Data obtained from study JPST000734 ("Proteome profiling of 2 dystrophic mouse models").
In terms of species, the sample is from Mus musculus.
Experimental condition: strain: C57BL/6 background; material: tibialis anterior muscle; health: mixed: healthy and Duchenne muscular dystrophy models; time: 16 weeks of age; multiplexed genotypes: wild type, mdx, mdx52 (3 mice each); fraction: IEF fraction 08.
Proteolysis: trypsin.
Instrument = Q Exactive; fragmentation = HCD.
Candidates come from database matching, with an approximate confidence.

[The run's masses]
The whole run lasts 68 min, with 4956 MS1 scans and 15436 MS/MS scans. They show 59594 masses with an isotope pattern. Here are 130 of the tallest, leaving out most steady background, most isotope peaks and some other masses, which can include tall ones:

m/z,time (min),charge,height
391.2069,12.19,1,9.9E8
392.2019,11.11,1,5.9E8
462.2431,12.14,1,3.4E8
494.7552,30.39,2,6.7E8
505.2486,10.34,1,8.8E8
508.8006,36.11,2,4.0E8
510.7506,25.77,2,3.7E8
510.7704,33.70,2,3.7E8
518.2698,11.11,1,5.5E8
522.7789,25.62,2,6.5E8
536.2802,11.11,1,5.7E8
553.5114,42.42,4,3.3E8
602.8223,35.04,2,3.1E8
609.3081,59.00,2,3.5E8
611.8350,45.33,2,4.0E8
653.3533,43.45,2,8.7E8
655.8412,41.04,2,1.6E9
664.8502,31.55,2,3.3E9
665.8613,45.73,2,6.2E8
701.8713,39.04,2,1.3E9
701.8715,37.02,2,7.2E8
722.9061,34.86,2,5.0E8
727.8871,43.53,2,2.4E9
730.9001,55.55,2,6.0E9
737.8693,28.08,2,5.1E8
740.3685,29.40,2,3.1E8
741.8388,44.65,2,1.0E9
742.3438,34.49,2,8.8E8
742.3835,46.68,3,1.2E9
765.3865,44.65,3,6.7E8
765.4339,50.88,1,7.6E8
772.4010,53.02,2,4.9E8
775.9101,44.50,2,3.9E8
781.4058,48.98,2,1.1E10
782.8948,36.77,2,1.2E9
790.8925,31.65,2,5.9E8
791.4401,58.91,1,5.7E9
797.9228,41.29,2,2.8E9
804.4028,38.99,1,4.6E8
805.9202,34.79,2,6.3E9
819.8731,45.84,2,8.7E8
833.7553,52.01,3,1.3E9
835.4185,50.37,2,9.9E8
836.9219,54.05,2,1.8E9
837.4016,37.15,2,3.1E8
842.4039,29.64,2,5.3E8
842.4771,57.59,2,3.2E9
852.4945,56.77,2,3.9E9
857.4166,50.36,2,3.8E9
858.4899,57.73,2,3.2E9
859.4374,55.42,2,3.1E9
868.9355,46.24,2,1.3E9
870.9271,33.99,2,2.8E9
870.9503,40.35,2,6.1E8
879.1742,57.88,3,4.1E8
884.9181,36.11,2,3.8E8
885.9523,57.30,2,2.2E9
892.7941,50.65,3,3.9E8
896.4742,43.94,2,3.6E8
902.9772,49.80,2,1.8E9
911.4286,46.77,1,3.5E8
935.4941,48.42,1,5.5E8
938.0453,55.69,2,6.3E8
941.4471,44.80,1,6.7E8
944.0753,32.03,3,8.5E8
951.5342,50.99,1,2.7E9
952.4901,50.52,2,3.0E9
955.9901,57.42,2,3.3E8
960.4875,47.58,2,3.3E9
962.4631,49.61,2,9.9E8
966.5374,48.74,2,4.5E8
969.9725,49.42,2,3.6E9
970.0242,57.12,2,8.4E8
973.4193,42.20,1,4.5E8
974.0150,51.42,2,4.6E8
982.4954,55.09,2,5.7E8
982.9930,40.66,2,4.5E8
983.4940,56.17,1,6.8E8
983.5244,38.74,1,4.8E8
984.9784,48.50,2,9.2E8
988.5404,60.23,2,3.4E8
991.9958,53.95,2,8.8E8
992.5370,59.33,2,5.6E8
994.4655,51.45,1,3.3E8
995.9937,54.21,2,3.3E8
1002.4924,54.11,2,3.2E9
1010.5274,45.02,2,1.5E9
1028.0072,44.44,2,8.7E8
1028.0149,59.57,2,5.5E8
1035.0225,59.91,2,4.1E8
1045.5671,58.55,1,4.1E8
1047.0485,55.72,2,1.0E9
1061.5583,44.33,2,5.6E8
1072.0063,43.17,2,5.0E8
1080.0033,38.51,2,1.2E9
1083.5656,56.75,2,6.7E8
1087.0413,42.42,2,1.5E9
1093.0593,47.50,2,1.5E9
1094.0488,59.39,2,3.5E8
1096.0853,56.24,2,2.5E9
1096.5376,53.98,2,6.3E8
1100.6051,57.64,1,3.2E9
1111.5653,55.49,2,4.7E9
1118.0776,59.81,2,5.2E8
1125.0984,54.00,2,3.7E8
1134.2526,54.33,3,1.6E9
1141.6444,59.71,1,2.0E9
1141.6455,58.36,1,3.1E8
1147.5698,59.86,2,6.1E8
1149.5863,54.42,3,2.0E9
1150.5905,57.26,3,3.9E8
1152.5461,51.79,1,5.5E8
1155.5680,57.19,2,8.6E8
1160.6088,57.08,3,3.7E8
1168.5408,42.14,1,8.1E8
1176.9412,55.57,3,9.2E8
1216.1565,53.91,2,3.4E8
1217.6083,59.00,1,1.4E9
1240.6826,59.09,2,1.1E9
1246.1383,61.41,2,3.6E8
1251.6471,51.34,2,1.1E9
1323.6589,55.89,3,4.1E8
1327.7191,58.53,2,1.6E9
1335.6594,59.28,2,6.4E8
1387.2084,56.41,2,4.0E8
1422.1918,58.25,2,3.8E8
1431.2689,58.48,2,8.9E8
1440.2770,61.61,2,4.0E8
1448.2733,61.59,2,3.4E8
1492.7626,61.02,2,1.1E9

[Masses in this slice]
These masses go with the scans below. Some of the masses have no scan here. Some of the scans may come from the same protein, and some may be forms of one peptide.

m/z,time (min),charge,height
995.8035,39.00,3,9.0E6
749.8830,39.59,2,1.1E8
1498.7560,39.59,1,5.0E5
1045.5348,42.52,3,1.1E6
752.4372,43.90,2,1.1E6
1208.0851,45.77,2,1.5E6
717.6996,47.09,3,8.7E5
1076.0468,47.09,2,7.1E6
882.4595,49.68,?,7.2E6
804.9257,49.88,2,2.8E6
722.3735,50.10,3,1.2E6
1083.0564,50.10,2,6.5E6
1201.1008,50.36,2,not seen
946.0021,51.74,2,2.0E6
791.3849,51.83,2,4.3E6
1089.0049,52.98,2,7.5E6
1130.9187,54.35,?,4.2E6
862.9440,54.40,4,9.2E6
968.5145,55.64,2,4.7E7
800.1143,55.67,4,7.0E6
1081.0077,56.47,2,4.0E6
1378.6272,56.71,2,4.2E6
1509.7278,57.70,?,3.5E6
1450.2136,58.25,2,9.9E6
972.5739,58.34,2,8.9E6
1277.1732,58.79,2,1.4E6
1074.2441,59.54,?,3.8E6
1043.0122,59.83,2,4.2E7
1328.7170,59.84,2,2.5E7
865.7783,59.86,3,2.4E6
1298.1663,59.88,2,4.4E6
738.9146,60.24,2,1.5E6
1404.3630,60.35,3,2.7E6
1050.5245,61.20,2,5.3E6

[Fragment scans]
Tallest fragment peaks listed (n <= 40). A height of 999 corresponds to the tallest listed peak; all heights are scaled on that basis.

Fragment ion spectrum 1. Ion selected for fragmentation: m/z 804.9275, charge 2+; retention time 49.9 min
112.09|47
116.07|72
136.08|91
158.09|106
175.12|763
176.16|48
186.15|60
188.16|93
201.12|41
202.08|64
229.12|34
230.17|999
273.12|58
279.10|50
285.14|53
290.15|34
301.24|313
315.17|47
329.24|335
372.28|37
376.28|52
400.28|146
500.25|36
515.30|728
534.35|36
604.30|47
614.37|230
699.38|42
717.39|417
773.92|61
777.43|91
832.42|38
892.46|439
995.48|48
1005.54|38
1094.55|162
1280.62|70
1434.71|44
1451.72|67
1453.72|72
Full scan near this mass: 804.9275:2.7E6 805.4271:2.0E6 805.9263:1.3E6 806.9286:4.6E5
Explained peaks: 112.09 immonium R-NH3, 136.08 immonium Y, 158.09 y_1-NH3, 175.12 y_1, 201.12 internal IS, 202.08 internal SN, 229.12 internal DI, 230.17 cleaved tag, 273.12 y_2-NH3, 279.10 internal YD, 290.15 y_2, 301.24 a_1, 315.17 internal ISN, 329.24 b_1, 372.28 a_2, 400.28 b_2, 500.25 y_4-NH3, 515.30 b_3, 604.30 y_5, 614.37 b_4, 699.38 y_6-H2O, 717.39 y_6, 777.43 b_5, 832.42 y_7, 892.46 b_6, 995.48 y_8, 1005.54 b_7, 1094.55 y_9, 1280.62 y_11
What it could be: {"[+229.1629]-VADVYDISNIDR": "99%"}

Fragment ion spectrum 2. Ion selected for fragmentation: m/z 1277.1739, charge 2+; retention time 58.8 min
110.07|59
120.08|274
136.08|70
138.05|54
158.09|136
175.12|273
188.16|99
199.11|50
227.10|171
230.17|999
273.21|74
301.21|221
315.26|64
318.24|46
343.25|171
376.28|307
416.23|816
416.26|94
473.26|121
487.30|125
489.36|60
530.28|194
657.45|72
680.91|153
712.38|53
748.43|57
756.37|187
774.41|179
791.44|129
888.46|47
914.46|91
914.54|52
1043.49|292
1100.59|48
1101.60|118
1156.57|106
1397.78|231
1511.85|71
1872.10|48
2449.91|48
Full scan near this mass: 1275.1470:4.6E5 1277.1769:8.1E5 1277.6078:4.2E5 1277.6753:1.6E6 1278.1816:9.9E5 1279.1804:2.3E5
Explained peaks: 158.09 y_1-NH3, 175.12 y_1, 199.11 internal PE-CO, 227.10 internal PE, 230.17 cleaved tag, 273.21 a_1, 301.21 b_1, 416.23 b_2, 416.26 y_4, 473.26 b_3, 487.30 y_5, 530.28 b_4, 756.37 b_6, 914.54 y_10, 1043.49 b_9, 1156.57 b_10, 1397.78 y_15
What it could be: {"[+229.1629]-ADGGPETGELPSIGEATAALALAGR": "99%"}

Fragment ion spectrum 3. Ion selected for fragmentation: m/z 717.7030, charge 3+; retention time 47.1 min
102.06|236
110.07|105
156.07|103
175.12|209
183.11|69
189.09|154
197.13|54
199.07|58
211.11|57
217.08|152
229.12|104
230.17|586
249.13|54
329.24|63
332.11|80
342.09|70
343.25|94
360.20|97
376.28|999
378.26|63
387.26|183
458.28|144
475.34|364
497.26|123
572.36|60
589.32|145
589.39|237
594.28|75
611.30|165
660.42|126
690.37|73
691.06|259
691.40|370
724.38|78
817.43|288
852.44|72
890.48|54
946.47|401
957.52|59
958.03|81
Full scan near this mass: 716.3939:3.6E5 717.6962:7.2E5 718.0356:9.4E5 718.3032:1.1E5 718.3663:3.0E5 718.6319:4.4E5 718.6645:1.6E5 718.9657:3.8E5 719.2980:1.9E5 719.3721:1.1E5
Explained peaks: 102.06 immonium E, 189.09 internal SE-CO, 199.07 internal SE-H2O, 211.11 internal EV-H2O, 217.08 internal SE, 229.12 internal EV, 230.17 cleaved tag, 329.24 b_1, 332.11 internal SED, 376.28 y_1, 458.28 b_2, 475.34 y_2, 572.36 y_3-NH3, 589.32 b_3, 589.39 y_3, 660.42 y_4, 817.43 b_5, 890.48 y_6, 946.47 b_6
What it could be: {"[+229.1629]-VEMEVEVSEDDANVK[+229.1629]": "99%"}

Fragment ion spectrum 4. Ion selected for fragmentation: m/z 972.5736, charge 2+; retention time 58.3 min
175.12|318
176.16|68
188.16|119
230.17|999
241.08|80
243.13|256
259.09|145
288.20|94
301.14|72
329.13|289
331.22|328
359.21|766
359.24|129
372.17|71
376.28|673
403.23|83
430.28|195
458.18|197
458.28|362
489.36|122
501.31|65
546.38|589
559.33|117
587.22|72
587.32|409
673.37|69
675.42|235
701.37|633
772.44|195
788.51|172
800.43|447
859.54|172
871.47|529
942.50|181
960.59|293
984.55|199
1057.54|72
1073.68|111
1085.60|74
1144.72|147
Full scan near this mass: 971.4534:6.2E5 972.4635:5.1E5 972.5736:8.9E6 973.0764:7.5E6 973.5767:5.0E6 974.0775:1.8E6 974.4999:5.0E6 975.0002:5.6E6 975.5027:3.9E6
Explained peaks: 230.17 cleaved tag, 243.13 internal LE, 331.22 a_1, 359.21 b_1, 376.28 y_1, 430.28 a_2, 458.28 b_2, 489.36 y_2, 546.38 y_3, 559.33 a_3, 587.32 b_3, 673.37 a_4, 675.42 y_4, 701.37 b_4, 772.44 a_5, 788.51 y_5, 800.43 b_5, 859.54 y_6, 871.47 b_6, 960.59 y_7, 984.55 b_7, 1073.68 y_8, 1085.60 b_8, 1144.72 y_9
What it could be: {"[+229.1629]-EVENVAITALEGLK[+229.1629]": "99%"}

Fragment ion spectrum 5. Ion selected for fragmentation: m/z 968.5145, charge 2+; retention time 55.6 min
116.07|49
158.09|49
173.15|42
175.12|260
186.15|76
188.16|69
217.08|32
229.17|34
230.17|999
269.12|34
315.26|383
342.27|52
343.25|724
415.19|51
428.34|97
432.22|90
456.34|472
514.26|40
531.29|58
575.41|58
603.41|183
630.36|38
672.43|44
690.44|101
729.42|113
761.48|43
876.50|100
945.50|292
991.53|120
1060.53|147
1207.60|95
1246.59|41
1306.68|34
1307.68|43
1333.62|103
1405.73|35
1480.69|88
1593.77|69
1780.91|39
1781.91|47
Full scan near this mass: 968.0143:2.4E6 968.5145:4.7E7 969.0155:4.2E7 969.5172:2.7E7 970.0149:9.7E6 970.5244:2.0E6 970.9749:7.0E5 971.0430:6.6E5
Explained peaks: 158.09 y_1-NH3, 175.12 y_1, 217.08 internal SE, 230.17 cleaved tag, 315.26 a_1, 343.25 b_1, 415.19 y_4-NH3, 428.34 a_2, 432.22 y_4, 456.34 b_2, 514.26 y_5-NH3, 531.29 y_5, 575.41 a_3, 603.41 b_3, 630.36 y_6, 672.43 b_4-H2O, 690.44 b_4, 729.42 y_7, 761.48 b_5, 876.50 b_6, 945.50 y_9, 991.53 b_7, 1060.53 y_10, 1207.60 b_9, 1246.59 y_12, 1306.68 b_10, 1307.68 b_10 isotope, 1333.62 y_13, 1405.73 b_11, 1480.69 y_14, 1593.77 y_15
What it could be: {"[+229.1629]-LLFSADDSEVVVGAER": "99%"}

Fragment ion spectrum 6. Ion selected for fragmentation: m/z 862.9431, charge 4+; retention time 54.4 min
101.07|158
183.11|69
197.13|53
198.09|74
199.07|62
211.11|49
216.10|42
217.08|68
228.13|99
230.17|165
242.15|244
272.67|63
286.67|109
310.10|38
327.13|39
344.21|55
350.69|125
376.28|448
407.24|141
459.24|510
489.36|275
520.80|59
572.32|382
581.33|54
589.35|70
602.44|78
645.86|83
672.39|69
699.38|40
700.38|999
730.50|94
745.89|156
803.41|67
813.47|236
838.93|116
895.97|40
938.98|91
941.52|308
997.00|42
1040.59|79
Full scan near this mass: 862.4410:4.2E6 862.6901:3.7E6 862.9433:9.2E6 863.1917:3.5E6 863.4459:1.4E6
Explained peaks: 101.07 immonium Q, 198.09 internal QS-H2O, 199.07 internal SE-H2O, 216.10 internal QS, 217.08 internal SE, 228.13 internal QV, 230.17 cleaved tag, 242.15 internal LQ, 344.21 b_1, 376.28 y_1, 459.24 b_2, 489.36 y_2, 572.32 b_3, 581.33 y_7++, 602.44 y_3, 645.86 y_8++, 672.39 a_4, 700.38 b_4, 730.50 y_4, 745.89 y_10++, 803.41 y_11++, 813.47 b_5, 838.93 y_12++, 938.98 y_14++, 941.52 b_6, 1040.59 b_7
What it could be: {"[+229.1629]-NDLQLQVQSEADSLADAEERC[+57.0215]DQLIK[+229.1629] via the M+2 peak": "99%"}

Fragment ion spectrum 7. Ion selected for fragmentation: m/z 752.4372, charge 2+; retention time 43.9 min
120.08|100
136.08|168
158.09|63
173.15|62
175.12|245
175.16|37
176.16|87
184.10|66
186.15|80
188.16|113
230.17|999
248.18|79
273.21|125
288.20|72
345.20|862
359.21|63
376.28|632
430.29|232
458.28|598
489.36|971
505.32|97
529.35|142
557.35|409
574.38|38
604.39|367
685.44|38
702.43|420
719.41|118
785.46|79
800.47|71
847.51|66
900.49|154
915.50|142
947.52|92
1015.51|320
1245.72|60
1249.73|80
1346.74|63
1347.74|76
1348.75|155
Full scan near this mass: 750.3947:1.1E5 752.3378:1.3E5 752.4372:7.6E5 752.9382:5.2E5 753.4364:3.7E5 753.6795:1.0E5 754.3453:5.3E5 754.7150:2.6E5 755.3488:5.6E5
Explained peaks: 230.17 cleaved tag, 345.20 b_1, 376.28 y_1, 430.29 a_2, 458.28 b_2, 489.36 y_2, 529.35 a_3, 557.35 b_3, 604.39 y_3, 719.41 y_4, 785.46 b_4, 900.49 b_5, 947.52 y_5, 1015.51 b_6
What it could be: {"[+229.1629]-DLVK[+100.0160]DDIK[+229.1629]": "90%"}

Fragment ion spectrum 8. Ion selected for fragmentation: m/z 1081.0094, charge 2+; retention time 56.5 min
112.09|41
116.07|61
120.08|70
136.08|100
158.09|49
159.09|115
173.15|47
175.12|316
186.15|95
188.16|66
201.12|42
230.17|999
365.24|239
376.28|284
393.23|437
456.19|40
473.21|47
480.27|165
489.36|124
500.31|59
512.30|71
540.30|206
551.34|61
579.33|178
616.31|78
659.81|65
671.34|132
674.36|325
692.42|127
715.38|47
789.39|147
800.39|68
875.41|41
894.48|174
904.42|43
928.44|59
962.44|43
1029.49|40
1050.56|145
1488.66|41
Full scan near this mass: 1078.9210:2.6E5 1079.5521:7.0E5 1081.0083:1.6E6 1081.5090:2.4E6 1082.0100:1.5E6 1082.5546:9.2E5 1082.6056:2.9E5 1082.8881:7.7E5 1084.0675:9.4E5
Explained peaks: 112.09 immonium R-NH3, 120.08 immonium F, 136.08 immonium Y, 158.09 y_1-NH3, 159.09 immonium W, 175.12 y_1, 201.12 internal TV, 230.17 cleaved tag, 365.24 a_1, 393.23 b_1, 473.21 y_3-NH3, 512.30 a_2, 540.30 b_2, 671.34 b_3, 674.36 y_5, 789.39 y_6, 800.39 b_4, 904.42 y_7, 928.44 b_5, 1029.49 b_6
What it could be: {"[+229.1629]-YFMEQTVEDN[+0.9840]LAWER": "99%"}

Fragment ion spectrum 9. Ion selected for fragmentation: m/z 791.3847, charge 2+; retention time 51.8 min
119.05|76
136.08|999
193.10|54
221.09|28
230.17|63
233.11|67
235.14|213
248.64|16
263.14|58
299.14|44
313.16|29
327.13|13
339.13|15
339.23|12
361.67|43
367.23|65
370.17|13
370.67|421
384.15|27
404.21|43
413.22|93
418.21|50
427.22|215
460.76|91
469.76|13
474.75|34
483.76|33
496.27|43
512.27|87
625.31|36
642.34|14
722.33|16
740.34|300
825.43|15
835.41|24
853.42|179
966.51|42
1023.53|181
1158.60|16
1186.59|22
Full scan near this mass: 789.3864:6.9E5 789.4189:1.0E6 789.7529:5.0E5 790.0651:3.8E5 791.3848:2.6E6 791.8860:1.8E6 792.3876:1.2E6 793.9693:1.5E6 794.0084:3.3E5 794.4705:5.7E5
Explained peaks: 136.08 immonium Y, 193.10 internal GY-CO, 221.09 internal GY, 230.17 cleaved tag, 233.11 y_2, 235.14 internal YV-CO, 263.14 internal YV, 299.14 internal YY-CO, 327.13 internal YY, 339.23 a_1, 367.23 b_1, 384.15 internal GYY, 418.21 b_5-H2O++, 427.22 b_5++, 474.75 b_6-H2O++, 483.76 b_6++, 496.27 b_2, 512.27 b_7++, 625.31 b_3, 722.33 b_4-H2O, 740.34 b_4, 825.43 a_5, 835.41 b_5-H2O, 853.42 b_5, 966.51 b_6, 1023.53 b_7, 1158.60 a_8, 1186.59 b_8
What it could be: {"[+229.1629]-HEEDLLGYYVD": "99%"}

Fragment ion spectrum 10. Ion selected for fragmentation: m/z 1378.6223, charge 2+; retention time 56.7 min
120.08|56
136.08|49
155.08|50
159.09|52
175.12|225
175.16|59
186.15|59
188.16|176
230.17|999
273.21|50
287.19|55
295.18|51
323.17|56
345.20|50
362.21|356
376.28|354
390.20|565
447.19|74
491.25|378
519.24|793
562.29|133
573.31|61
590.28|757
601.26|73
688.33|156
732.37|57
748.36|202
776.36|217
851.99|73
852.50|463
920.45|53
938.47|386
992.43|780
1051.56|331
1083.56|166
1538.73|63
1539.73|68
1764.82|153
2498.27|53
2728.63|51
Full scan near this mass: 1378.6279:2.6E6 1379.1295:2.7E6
Explained peaks: 120.08 immonium F, 136.08 immonium Y, 155.08 internal PG, 159.09 immonium W, 175.12 y_1, 230.17 cleaved tag, 323.17 internal PGPA, 362.21 a_1, 390.20 b_1, 447.19 internal PAYD, 491.25 a_2, 519.24 b_2, 562.29 a_3, 590.28 b_3, 601.26 internal PGPAYD, 748.36 a_4, 776.36 b_4, 938.47 y_7, 992.43 b_6, 1538.73 y_13, 1539.73 y_13 isotope, 1764.82 y_15
What it could be: {"[+229.1629]-C[+57.0215]EAWTDPEPGPAYDLTFC[+57.0215]E[+14.0157]VR": "35%"}

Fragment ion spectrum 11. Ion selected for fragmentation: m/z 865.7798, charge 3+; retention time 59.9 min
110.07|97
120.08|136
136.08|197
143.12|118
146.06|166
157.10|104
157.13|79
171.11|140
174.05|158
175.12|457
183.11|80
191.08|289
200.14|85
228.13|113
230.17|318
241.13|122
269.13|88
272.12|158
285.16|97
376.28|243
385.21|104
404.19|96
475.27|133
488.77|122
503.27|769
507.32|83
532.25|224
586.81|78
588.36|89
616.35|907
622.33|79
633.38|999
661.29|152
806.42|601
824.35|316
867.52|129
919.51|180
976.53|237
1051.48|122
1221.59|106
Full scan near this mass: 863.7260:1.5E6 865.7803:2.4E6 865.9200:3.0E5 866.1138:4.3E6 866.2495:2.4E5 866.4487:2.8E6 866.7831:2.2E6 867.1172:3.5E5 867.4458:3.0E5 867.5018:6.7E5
Explained peaks: 136.08 immonium Y, 143.12 internal LG-CO, 157.10 internal GV, 171.11 internal LG, 175.12 y_1, 200.14 internal LN-CO, 228.13 internal LN, 230.17 cleaved tag, 272.12 internal GVD, 285.16 internal GLN, 385.21 internal LGVD, 404.19 y_3, 475.27 a_3, 503.27 b_3, 532.25 y_4, 588.36 a_4, 616.35 b_4, 661.29 y_5, 806.42 b_5, 824.35 y_6, 919.51 b_6, 976.53 b_7, 1051.48 y_8, 1221.59 y_10
What it could be: {"[+229.1629]-GSELW[+3.9949]LGVDALGLNIYEQNDR": "90%"}

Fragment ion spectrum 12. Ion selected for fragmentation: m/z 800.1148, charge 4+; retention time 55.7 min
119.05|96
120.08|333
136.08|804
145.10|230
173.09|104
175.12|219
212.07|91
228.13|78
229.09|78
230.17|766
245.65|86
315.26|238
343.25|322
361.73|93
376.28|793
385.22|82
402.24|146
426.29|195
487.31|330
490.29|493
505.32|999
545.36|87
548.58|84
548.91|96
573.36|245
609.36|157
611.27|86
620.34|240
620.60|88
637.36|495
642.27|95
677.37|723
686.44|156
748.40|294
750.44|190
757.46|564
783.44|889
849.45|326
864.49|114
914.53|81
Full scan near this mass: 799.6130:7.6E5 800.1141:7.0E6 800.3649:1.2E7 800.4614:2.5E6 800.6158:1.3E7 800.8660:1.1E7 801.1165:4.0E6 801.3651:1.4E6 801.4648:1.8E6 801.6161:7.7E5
Explained peaks: 120.08 immonium F, 136.08 immonium Y, 145.10 internal TA-CO, 173.09 internal TA, 228.13 internal IN, 229.09 internal NN, 230.17 cleaved tag, 315.26 a_1, 343.25 b_1, 376.28 y_1, 426.29 b_2-CH4SO, 487.31 y_2-H2O, 490.29 b_2, 505.32 y_2, 573.36 b_3-CH4SO, 609.36 a_3, 620.34 y_3, 637.36 b_3, 677.37 y_4, 686.44 b_4-CH4SO, 748.40 y_5, 750.44 b_4, 849.45 y_6, 864.49 b_5, 914.53 b_6-CH4SO
What it could be: {"[+229.1629]-IM[+15.9949]FINNC[+57.0215]SLTDDSEYYVTAGDEK[+229.1629] plus a calcium ion in place of two protons (+37.947 Da), site not determined": "90%"}

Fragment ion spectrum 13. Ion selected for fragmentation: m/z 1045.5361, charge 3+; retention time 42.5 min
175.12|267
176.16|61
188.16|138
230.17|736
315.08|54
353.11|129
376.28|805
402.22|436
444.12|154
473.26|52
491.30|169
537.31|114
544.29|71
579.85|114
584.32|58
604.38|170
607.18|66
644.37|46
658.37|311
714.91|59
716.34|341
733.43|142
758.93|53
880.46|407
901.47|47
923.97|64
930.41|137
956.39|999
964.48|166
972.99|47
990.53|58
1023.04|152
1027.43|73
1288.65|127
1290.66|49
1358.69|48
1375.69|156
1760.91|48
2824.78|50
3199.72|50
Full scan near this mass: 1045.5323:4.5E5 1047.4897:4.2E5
Explained peaks: 230.17 cleaved tag, 376.28 y_1, 402.22 b_2, 473.26 b_3, 491.30 y_2, 537.31 b_7++, 544.29 b_4, 604.38 y_3, 658.37 b_9++, 714.91 b_10++, 716.34 b_6, 733.43 y_4, 880.46 b_13++, 923.97 b_14++, 990.53 y_6, 1288.65 y_9, 1375.69 y_10
What it could be: {"[+229.1629]-GDAAGDK[+229.1629]LELSEDSPNSEQELDK[+229.1629]": "99%"}

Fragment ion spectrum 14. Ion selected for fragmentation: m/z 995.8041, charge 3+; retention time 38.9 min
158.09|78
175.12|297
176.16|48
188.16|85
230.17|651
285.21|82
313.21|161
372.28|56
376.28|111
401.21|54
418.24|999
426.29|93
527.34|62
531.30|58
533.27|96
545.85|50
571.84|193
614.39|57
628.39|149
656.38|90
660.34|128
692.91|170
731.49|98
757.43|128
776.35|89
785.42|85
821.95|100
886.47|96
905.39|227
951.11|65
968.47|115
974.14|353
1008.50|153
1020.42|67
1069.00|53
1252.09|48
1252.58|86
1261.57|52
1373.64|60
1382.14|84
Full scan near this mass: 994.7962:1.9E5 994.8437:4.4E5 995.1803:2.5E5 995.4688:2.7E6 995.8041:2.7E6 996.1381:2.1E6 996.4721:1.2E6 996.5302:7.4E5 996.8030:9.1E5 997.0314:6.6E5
Explained peaks: 158.09 y_1-NH3, 175.12 y_1, 230.17 cleaved tag, 401.21 y_4-NH3, 418.24 y_4, 426.29 b_2-CH4SO, 527.34 b_3-CH4SO, 533.27 y_5, 656.38 b_4-CH4SO, 776.35 y_7, 785.42 b_5-CH4SO, 905.39 y_8, 974.14 parent-CH4SO+++, 1020.42 y_9
What it could be: {"[+229.1629]-M[+15.9949]LTEEK[+229.1629]IEEEEEDENEDSGVR via the M+1 peak": "90%"}

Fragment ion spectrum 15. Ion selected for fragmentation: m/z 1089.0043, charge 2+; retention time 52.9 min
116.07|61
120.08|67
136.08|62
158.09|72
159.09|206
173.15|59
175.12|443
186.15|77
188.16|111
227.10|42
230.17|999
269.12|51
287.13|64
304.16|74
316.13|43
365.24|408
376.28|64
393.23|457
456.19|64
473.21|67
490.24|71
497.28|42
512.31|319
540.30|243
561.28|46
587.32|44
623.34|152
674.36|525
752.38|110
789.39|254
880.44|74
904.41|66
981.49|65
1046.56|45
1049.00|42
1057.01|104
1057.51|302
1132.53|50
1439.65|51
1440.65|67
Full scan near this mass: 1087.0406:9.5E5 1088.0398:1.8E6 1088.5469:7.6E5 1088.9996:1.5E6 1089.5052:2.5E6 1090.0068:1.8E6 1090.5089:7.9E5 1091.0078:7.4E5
Compared with scan 8, the neutral mass is about 15.99 Da heavier. The peaks in common include scan 8's b_1, b_2, y_1, y_5, y_6 and y_7.
Explained peaks: 120.08 immonium F, 136.08 immonium Y, 158.09 y_1-NH3, 159.09 immonium W, 175.12 y_1, 230.17 cleaved tag, 287.13 y_2-NH3, 304.16 y_2, 316.13 internal WE, 365.24 a_1, 393.23 b_1, 473.21 y_3-NH3, 490.24 y_3, 512.31 a_2, 540.30 b_2, 561.28 y_4, 623.34 b_3-CH4SO, 674.36 y_5, 752.38 b_4-CH4SO, 789.39 y_6, 880.44 b_5-CH4SO, 904.41 y_7, 981.49 b_6-CH4SO, 1057.01 parent-CH4SO++, 1132.53 y_9, 1439.65 b_10-CH4SO, 1440.65 b_10-CH4SO isotope
What it could be: {"[+229.1629]-YFM[+15.9949]EQTVEDN[+0.9840]LAWER": "99%"}

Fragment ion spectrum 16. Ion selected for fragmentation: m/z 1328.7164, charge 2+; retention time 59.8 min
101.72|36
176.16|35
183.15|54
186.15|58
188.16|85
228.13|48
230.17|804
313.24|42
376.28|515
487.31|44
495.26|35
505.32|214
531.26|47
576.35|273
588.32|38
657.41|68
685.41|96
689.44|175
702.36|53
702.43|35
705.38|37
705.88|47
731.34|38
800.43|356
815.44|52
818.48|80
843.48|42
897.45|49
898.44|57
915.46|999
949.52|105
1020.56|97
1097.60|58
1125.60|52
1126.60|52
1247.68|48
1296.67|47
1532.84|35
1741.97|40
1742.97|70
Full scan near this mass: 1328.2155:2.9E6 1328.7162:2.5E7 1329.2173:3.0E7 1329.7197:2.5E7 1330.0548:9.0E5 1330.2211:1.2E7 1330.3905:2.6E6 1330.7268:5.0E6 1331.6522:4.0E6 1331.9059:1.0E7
Explained peaks: 228.13 internal NI, 230.17 cleaved tag, 376.28 y_1, 487.31 y_2-H2O, 505.32 y_2, 576.35 y_3, 657.41 a_3, 685.41 b_3, 689.44 y_4, 705.38 b_10++, 705.88 b_10++ isotope, 800.43 b_4, 818.48 y_5, 897.45 b_5-H2O, 898.44 b_5-NH3, 915.46 b_5, 949.52 y_6, 1020.56 y_7, 1097.60 a_7, 1125.60 b_7, 1126.60 b_7 isotope, 1247.68 y_9, 1296.67 b_9, 1741.97 y_14, 1742.97 y_14 isotope
What it could be: {"[+229.1629]-LNK[+100.0160]DDPIGNINLAMEIAEK[+229.1629]": "90%"}

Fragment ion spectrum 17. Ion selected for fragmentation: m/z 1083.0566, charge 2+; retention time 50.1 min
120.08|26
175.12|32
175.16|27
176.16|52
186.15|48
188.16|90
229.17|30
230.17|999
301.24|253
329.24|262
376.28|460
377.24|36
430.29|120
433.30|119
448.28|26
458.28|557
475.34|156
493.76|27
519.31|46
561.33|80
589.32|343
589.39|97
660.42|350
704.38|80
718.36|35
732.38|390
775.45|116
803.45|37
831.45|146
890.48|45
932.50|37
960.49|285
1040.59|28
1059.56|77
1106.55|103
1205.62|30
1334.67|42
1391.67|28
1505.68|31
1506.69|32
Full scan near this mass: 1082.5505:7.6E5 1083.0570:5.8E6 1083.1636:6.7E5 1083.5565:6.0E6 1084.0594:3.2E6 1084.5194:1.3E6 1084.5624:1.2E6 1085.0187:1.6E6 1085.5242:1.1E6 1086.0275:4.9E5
Compared with scan 3, the neutral mass is about 14.01 Da heavier. The peaks in common include that scan's b_1, b_2, b_3, y_1, y_2, y_3, y_4 and y_6. Shifted by that mass: that scan's b_5 to 831.45, b_6 to 960.49.
Explained peaks: 230.17 cleaved tag, 301.24 a_1, 329.24 b_1, 376.28 y_1, 430.29 a_2, 458.28 b_2, 475.34 y_2, 561.33 a_3, 589.32 b_3, 589.39 y_3, 660.42 y_4, 704.38 a_4, 732.38 b_4, 775.45 y_5, 803.45 a_5, 831.45 b_5, 890.48 y_6, 932.50 a_6, 960.49 b_6, 1059.56 b_7, 1106.55 y_8, 1205.62 y_9, 1334.67 y_10, 1505.68 b_11, 1506.69 b_11 isotope
What it could be: {"[+229.1629]-VEME[+14.0157]VEVSEDDANVK[+229.1629]": "90%"}

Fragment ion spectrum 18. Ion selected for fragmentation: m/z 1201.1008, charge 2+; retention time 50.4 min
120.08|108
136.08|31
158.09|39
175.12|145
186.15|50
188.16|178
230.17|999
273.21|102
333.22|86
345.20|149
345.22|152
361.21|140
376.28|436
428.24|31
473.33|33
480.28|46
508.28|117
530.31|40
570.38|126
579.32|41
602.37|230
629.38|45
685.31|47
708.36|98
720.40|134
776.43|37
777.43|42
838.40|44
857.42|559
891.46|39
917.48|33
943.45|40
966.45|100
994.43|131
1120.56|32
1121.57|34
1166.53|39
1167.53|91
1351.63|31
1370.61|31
Explained peaks: 120.08 immonium F, 230.17 cleaved tag, 333.22 a_1, 361.21 b_1, 376.28 y_1, 480.28 a_2, 508.28 b_2, 579.32 b_3, 602.37 y_3, 708.36 b_4, 776.43 y_5, 777.43 y_5 isotope, 891.46 y_6, 966.45 b_6, 1120.56 y_8, 1121.57 y_8 isotope, 1166.53 b_8, 1167.53 b_8 isotope
What it could be: {"[+229.1629]-MFAEEEAELTQDSSPEK[+229.1629] via the M+2 peak": "90%"}

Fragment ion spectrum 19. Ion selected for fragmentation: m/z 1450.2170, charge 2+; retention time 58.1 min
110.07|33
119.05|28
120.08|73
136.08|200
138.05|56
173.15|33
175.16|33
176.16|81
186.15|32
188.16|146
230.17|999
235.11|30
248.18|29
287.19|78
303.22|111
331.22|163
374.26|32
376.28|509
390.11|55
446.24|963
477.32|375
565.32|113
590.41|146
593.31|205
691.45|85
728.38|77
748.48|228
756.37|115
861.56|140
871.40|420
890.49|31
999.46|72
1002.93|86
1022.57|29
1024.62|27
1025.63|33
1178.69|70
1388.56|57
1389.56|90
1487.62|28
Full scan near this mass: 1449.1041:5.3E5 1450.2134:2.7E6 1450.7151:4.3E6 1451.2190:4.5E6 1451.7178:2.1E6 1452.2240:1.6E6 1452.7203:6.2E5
Explained peaks: 120.08 immonium F, 136.08 immonium Y, 230.17 cleaved tag, 235.11 internal AY, 303.22 a_1, 331.22 b_1, 376.28 y_1, 390.11 internal C[+57.0215]ND, 446.24 b_2, 477.32 y_2, 565.32 a_3, 590.41 y_3, 593.31 b_3, 691.45 y_4, 728.38 a_4, 748.48 y_5, 756.37 b_4, 861.56 y_6, 871.40 b_5, 999.46 b_6, 1024.62 y_7, 1025.63 y_7 isotope, 1178.69 y_9-CH4SO, 1388.56 b_9, 1389.56 b_9 isotope, 1487.62 b_10
What it could be: {"[+229.1629]-TDFYDQC[+57.0215]NDVGLM[+15.9949]AYLGTITK[+229.1629]": "99%"}

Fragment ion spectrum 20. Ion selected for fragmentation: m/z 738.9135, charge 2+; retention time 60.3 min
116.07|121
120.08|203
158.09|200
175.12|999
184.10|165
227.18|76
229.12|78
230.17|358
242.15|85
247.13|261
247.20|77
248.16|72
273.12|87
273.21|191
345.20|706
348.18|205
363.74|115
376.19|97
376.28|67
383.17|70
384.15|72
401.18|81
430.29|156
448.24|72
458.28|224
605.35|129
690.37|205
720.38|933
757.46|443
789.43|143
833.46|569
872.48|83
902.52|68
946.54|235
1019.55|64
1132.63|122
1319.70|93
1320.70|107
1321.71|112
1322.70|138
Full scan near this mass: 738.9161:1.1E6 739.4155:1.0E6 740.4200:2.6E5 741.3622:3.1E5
Explained peaks: 120.08 immonium F, 158.09 y_1-NH3, 175.12 y_1, 227.18 internal LI, 229.12 internal DL, 230.17 cleaved tag, 242.15 internal IQ, 273.12 y_2-NH3, 345.20 b_1, 376.19 internal LFD, 401.18 y_3-NH3, 430.29 a_2, 458.28 b_2, 605.35 b_3, 720.38 b_4, 757.46 y_6, 833.46 b_5, 872.48 y_7, 946.54 b_6, 1019.55 y_8, 1132.63 y_9
What it could be: {"[+229.1629]-DLFDLIIQDR": "75%"}

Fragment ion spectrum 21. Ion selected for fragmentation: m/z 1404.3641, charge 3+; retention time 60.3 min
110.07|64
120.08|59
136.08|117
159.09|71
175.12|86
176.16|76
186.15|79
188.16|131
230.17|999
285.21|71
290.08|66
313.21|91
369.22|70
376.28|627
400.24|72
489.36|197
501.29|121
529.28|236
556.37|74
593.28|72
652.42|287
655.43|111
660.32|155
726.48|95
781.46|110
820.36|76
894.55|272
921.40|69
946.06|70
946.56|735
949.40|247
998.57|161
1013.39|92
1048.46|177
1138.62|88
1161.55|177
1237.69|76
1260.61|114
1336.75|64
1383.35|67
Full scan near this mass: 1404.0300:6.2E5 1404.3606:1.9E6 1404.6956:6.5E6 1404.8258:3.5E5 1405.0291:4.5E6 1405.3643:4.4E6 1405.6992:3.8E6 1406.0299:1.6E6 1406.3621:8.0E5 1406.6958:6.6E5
Explained peaks: 136.08 immonium Y, 159.09 immonium W, 230.17 cleaved tag, 290.08 internal C[+57.0215]E, 376.28 y_1, 400.24 b_2-CH4SO, 489.36 y_2, 529.28 b_3-CH4SO, 556.37 internal PTK[+229.1629], 593.28 b_3, 652.42 y_3, 655.43 internal PTK[+229.1629]V, 660.32 b_4-CH4SO, 781.46 y_4, 820.36 b_5-CH4SO, 894.55 y_5, 946.56 y_12++, 949.40 b_6-CH4SO, 1013.39 b_6, 1048.46 b_7-CH4SO, 1138.62 y_7, 1161.55 b_8-CH4SO, 1237.69 y_8, 1260.61 b_9-CH4SO, 1336.75 y_9
What it could be: {"[+229.1629]-M[+15.9949]SEMC[+57.0215]EVLVYDSWEAEDPTK[+229.1629]VVEDIEYLK[+229.1629]": "85%", "[+229.1629]-MSEM[+15.9949]C[+57.0215]EVLVYDSWEAEDPTK[+229.1629]VVEDIEYLK[+229.1629]": "5%"}
The fragments leave the site open.

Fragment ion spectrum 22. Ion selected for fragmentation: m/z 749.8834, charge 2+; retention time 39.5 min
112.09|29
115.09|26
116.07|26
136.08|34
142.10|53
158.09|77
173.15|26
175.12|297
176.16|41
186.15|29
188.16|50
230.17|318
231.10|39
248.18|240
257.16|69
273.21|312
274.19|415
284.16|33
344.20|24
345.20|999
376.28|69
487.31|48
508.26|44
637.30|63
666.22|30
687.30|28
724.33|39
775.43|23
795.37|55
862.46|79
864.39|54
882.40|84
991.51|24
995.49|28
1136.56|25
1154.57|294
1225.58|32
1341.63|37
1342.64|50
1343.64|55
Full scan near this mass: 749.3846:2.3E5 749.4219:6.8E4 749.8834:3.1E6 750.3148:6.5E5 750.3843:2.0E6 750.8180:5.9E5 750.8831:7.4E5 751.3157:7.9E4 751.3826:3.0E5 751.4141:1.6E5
Explained peaks: 112.09 immonium R-NH3, 136.08 immonium Y, 158.09 y_1-NH3, 175.12 y_1, 230.17 cleaved tag, 231.10 internal TE, 257.16 y_2-NH3, 274.19 y_2, 345.20 b_1, 508.26 b_2, 637.30 b_3, 724.33 b_4, 775.43 y_7, 795.37 b_5, 862.46 y_8, 864.39 b_6-H2O, 882.40 b_6, 991.51 y_9, 995.49 b_7, 1136.56 y_10-H2O, 1154.57 y_10, 1225.58 b_9
What it could be: {"[+229.1629]-DYESASLTEVR": "99%"}

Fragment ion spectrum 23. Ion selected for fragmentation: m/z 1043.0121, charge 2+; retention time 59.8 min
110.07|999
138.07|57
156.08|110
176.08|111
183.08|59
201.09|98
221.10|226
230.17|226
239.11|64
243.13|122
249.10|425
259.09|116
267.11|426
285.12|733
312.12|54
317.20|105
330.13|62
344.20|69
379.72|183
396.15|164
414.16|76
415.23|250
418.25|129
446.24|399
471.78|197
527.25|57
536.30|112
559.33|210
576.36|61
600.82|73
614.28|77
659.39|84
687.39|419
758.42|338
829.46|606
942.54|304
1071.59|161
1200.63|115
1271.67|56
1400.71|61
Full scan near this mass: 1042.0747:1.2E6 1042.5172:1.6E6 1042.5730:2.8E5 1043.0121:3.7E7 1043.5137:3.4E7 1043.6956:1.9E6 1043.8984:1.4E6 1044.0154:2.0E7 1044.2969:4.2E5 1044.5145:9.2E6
Explained peaks: 110.07 immonium H, 183.08 internal EA-H2O, 201.09 internal EA, 230.17 cleaved tag, 243.13 internal EL, 259.09 internal EE, 267.11 y_2-H2O, 285.12 y_2, 312.12 internal EEA-H2O, 317.20 b_1, 330.13 internal EEA, 396.15 y_3-H2O, 414.16 y_3, 418.25 a_2, 446.24 b_2, 527.25 y_4, 559.33 b_3, 614.28 y_5, 659.39 a_4, 687.39 b_4, 758.42 b_5, 829.46 b_6, 942.54 b_7, 1071.59 b_8, 1200.63 b_9, 1271.67 b_10, 1400.71 b_11
What it could be: {"[+229.1629]-SELQAALEEAEASLEHE": "99%"}

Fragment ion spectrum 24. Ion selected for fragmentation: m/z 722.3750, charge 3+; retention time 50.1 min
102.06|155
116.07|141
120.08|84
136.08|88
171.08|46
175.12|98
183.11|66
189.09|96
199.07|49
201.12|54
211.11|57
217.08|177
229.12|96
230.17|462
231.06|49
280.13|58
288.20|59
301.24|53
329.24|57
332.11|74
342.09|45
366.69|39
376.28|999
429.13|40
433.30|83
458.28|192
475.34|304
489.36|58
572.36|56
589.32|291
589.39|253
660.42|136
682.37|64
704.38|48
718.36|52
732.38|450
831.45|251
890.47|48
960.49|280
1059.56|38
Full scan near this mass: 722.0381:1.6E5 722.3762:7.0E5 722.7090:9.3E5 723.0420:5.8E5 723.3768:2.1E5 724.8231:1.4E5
Same neutral mass as scan 17, in a different charge state and at about the same time. The peaks in common include scan 17's b_5, b_6, b_7, y_1, y_2, y_3, y_4 and y_6.
Explained peaks: 102.06 immonium E, 189.09 internal SE-CO, 199.07 internal SE-H2O, 201.12 internal VE-CO, 211.11 internal VE-H2O, 217.08 internal SE, 229.12 internal VE, 230.17 cleaved tag, 231.06 internal DD, 301.24 a_1, 329.24 b_1, 332.11 internal SED, 376.28 y_1, 458.28 b_2, 475.34 y_2, 572.36 y_3-NH3, 589.32 b_3, 589.39 y_3, 660.42 y_4, 704.38 a_4, 732.38 b_4, 831.45 b_5, 890.47 y_6, 960.49 b_6, 1059.56 b_7
What it could be: {"[+229.1629]-VEME[+14.0157]VEVSEDDANVK[+229.1629]": "90%"}

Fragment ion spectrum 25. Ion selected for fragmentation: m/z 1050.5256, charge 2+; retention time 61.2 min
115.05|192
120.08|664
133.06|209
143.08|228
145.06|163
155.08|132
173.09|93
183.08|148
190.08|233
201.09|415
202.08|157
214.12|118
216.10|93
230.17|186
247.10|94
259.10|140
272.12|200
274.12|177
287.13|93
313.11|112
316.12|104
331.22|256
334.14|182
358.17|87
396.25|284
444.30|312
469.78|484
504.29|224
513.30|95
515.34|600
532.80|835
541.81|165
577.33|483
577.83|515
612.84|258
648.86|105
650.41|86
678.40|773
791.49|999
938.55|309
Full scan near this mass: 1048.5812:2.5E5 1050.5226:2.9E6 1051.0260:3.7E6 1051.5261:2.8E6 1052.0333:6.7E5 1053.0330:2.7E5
Explained peaks: 115.05 y_2-H2O, 120.08 immonium F, 133.06 y_2, 143.08 internal AA, 145.06 internal SG, 173.09 internal AE-CO, 183.08 internal AE-H2O, 190.08 y_3, 201.09 internal AE, 202.08 internal SGG, 214.12 internal AAA, 216.10 internal SGA, 230.17 cleaved tag, 247.10 y_4, 259.10 internal SGGG, 272.12 internal AAE, 287.13 internal SGAA, 316.12 y_5-H2O, 331.22 b_1, 334.14 y_5, 444.30 b_2, 515.34 b_3, 650.41 a_4, 678.40 b_4, 791.49 b_5, 938.55 b_6
What it could be: {"[+229.1629]-TLAYLFSGAAAAAEAESGGGG": "99%"}

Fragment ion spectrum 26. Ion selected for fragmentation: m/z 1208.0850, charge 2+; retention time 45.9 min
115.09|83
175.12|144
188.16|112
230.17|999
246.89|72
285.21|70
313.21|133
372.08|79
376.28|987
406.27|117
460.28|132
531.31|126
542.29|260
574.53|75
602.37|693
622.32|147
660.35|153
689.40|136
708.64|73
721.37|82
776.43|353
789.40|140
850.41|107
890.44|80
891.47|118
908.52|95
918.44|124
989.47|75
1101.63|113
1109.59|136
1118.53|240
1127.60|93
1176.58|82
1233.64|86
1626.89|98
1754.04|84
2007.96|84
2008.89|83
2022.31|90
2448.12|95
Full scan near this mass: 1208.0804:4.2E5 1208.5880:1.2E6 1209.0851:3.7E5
Explained peaks: 230.17 cleaved tag, 376.28 y_1, 460.28 b_2-CH4SO, 531.31 b_3-CH4SO, 602.37 y_3, 660.35 b_4-CH4SO, 689.40 y_4, 776.43 y_5, 789.40 b_5-CH4SO, 891.47 y_6, 918.44 b_6-CH4SO, 989.47 b_7-CH4SO, 1118.53 b_8-CH4SO, 1233.64 y_9
What it could be: {"[+229.1629]-M[+15.9949]FAEEEAELTQDSSPEK[+229.1629]": "90%"}

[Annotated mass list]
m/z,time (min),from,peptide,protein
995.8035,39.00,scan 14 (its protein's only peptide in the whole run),[+229.1629]-M[+15.9949]LTEEK[+229.1629]IEEEEEDENEDSGVR via the M+1 peak,Skt (rests on one peptide)
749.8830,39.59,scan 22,[+229.1629]-DYESASLTEVR,Actn2
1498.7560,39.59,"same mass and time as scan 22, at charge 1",[+229.1629]-DYESASLTEVR,Actn2
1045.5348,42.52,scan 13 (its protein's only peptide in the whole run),[+229.1629]-GDAAGDK[+229.1629]LELSEDSPNSEQELDK[+229.1629],Skt (rests on one peptide)
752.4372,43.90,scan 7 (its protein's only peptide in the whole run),[+229.1629]-DLVK[+100.0160]DDIK[+229.1629],Pdhx (rests on one peptide)
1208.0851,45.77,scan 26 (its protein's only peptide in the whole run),[+229.1629]-M[+15.9949]FAEEEAELTQDSSPEK[+229.1629],Sil1 (rests on one peptide)
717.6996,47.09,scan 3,[+229.1629]-VEMEVEVSEDDANVK[+229.1629],Mybpc1
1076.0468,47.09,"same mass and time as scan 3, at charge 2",[+229.1629]-VEMEVEVSEDDANVK[+229.1629],Mybpc1
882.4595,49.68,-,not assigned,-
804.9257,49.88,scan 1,[+229.1629]-VADVYDISNIDR,Ckmt2
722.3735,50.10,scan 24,[+229.1629]-VEME[+14.0157]VEVSEDDANVK[+229.1629],Mybpc1
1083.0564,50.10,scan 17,[+229.1629]-VEME[+14.0157]VEVSEDDANVK[+229.1629],Mybpc1
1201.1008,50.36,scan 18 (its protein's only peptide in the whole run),[+229.1629]-MFAEEEAELTQDSSPEK[+229.1629] via the M+2 peak,Sil1 (rests on one peptide)
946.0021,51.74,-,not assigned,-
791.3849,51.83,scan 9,[+229.1629]-HEEDLLGYYVD,Myom2
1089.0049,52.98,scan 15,[+229.1629]-YFM[+15.9949]EQTVEDN[+0.9840]LAWER,Myom2
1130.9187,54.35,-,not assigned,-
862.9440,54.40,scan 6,[+229.1629]-NDLQLQVQSEADSLADAEERC[+57.0215]DQLIK[+229.1629] via the M+2 peak,Myh1
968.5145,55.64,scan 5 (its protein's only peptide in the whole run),[+229.1629]-LLFSADDSEVVVGAER,Sgcd (rests on one peptide)
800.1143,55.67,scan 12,[+229.1629]-IM[+15.9949]FINNC[+57.0215]SLTDDSEYYVTAGDEK[+229.1629] + a calcium ion in place of two protons (+37.947 Da) (site open),Mybpc1
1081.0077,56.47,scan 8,[+229.1629]-YFMEQTVEDN[+0.9840]LAWER,Myom2
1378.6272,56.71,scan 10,[+229.1629]-C[+57.0215]EAWTDPEPGPAYDLTFC[+57.0215]E[+14.0157]VR (only a guess),"Myom2, if the peptide is right"
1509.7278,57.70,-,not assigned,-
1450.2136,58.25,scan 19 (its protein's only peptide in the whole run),[+229.1629]-TDFYDQC[+57.0215]NDVGLM[+15.9949]AYLGTITK[+229.1629],Cops6 (rests on one peptide)
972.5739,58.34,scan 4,[+229.1629]-EVENVAITALEGLK[+229.1629],Ckmt2
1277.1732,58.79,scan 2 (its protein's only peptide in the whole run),[+229.1629]-ADGGPETGELPSIGEATAALALAGR,Phldb1 (rests on one peptide)
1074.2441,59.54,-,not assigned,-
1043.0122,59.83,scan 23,[+229.1629]-SELQAALEEAEASLEHE,Myh1
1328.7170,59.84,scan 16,[+229.1629]-LNK[+100.0160]DDPIGNINLAMEIAEK[+229.1629],Actn2
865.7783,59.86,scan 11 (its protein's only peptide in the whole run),[+229.1629]-GSELW[+3.9949]LGVDALGLNIYEQNDR,Msn (rests on one peptide)
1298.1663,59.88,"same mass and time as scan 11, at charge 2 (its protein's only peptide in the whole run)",[+229.1629]-GSELW[+3.9949]LGVDALGLNIYEQNDR,Msn (rests on one peptide)
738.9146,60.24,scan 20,[+229.1629]-DLFDLIIQDR (uncertain),-
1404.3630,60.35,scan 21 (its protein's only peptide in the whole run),[+229.1629]-M[+15.9949]SEMC[+57.0215]EVLVYDSWEAEDPTK[+229.1629]VVEDIEYLK[+229.1629] (site uncertain),Ndufa10 (rests on one peptide)
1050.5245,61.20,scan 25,[+229.1629]-TLAYLFSGAAAAAEAESGGGG,Myh1

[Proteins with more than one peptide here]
- Scans 1 and 4: 2 peptides of Creatine kinase S-type, mitochondrial (Ckmt2, Q6P8J7). These scans cover residues 187-200 and 364-375 of its 419 residues.
- Scans 3, 12, 17 and 24: 2 peptides of Myosin-binding protein C, slow-type (Mybpc1, Q6P6L5). These scans cover residues 309-331 and 360-374 of its 1124 residues.
- Scans 6, 23 and 25: 3 peptides of Myosin-1 (Myh1, Q5SX40). These scans cover residues 619-639, 892-917 and 1545-1561 of its 1942 residues.
- Scans 8, 9 and 15: 2 peptides of Myomesin 2 (Myom2, Q14BI5). These scans cover residues 129-143 and 637-647 of its 1463 residues. Scan 10 may belong here too.
- Scans 13 and 14: 2 peptides of Sickle tail protein (Skt, A2AQ25). These scans cover residues 1022-1044 and 1479-1499 of its 1946 residues.
- Scans 16 and 22: 2 peptides of Alpha-actinin-2 (Actn2, Q9JI91). These scans cover residues 203-221 and 428-438 of its 894 residues.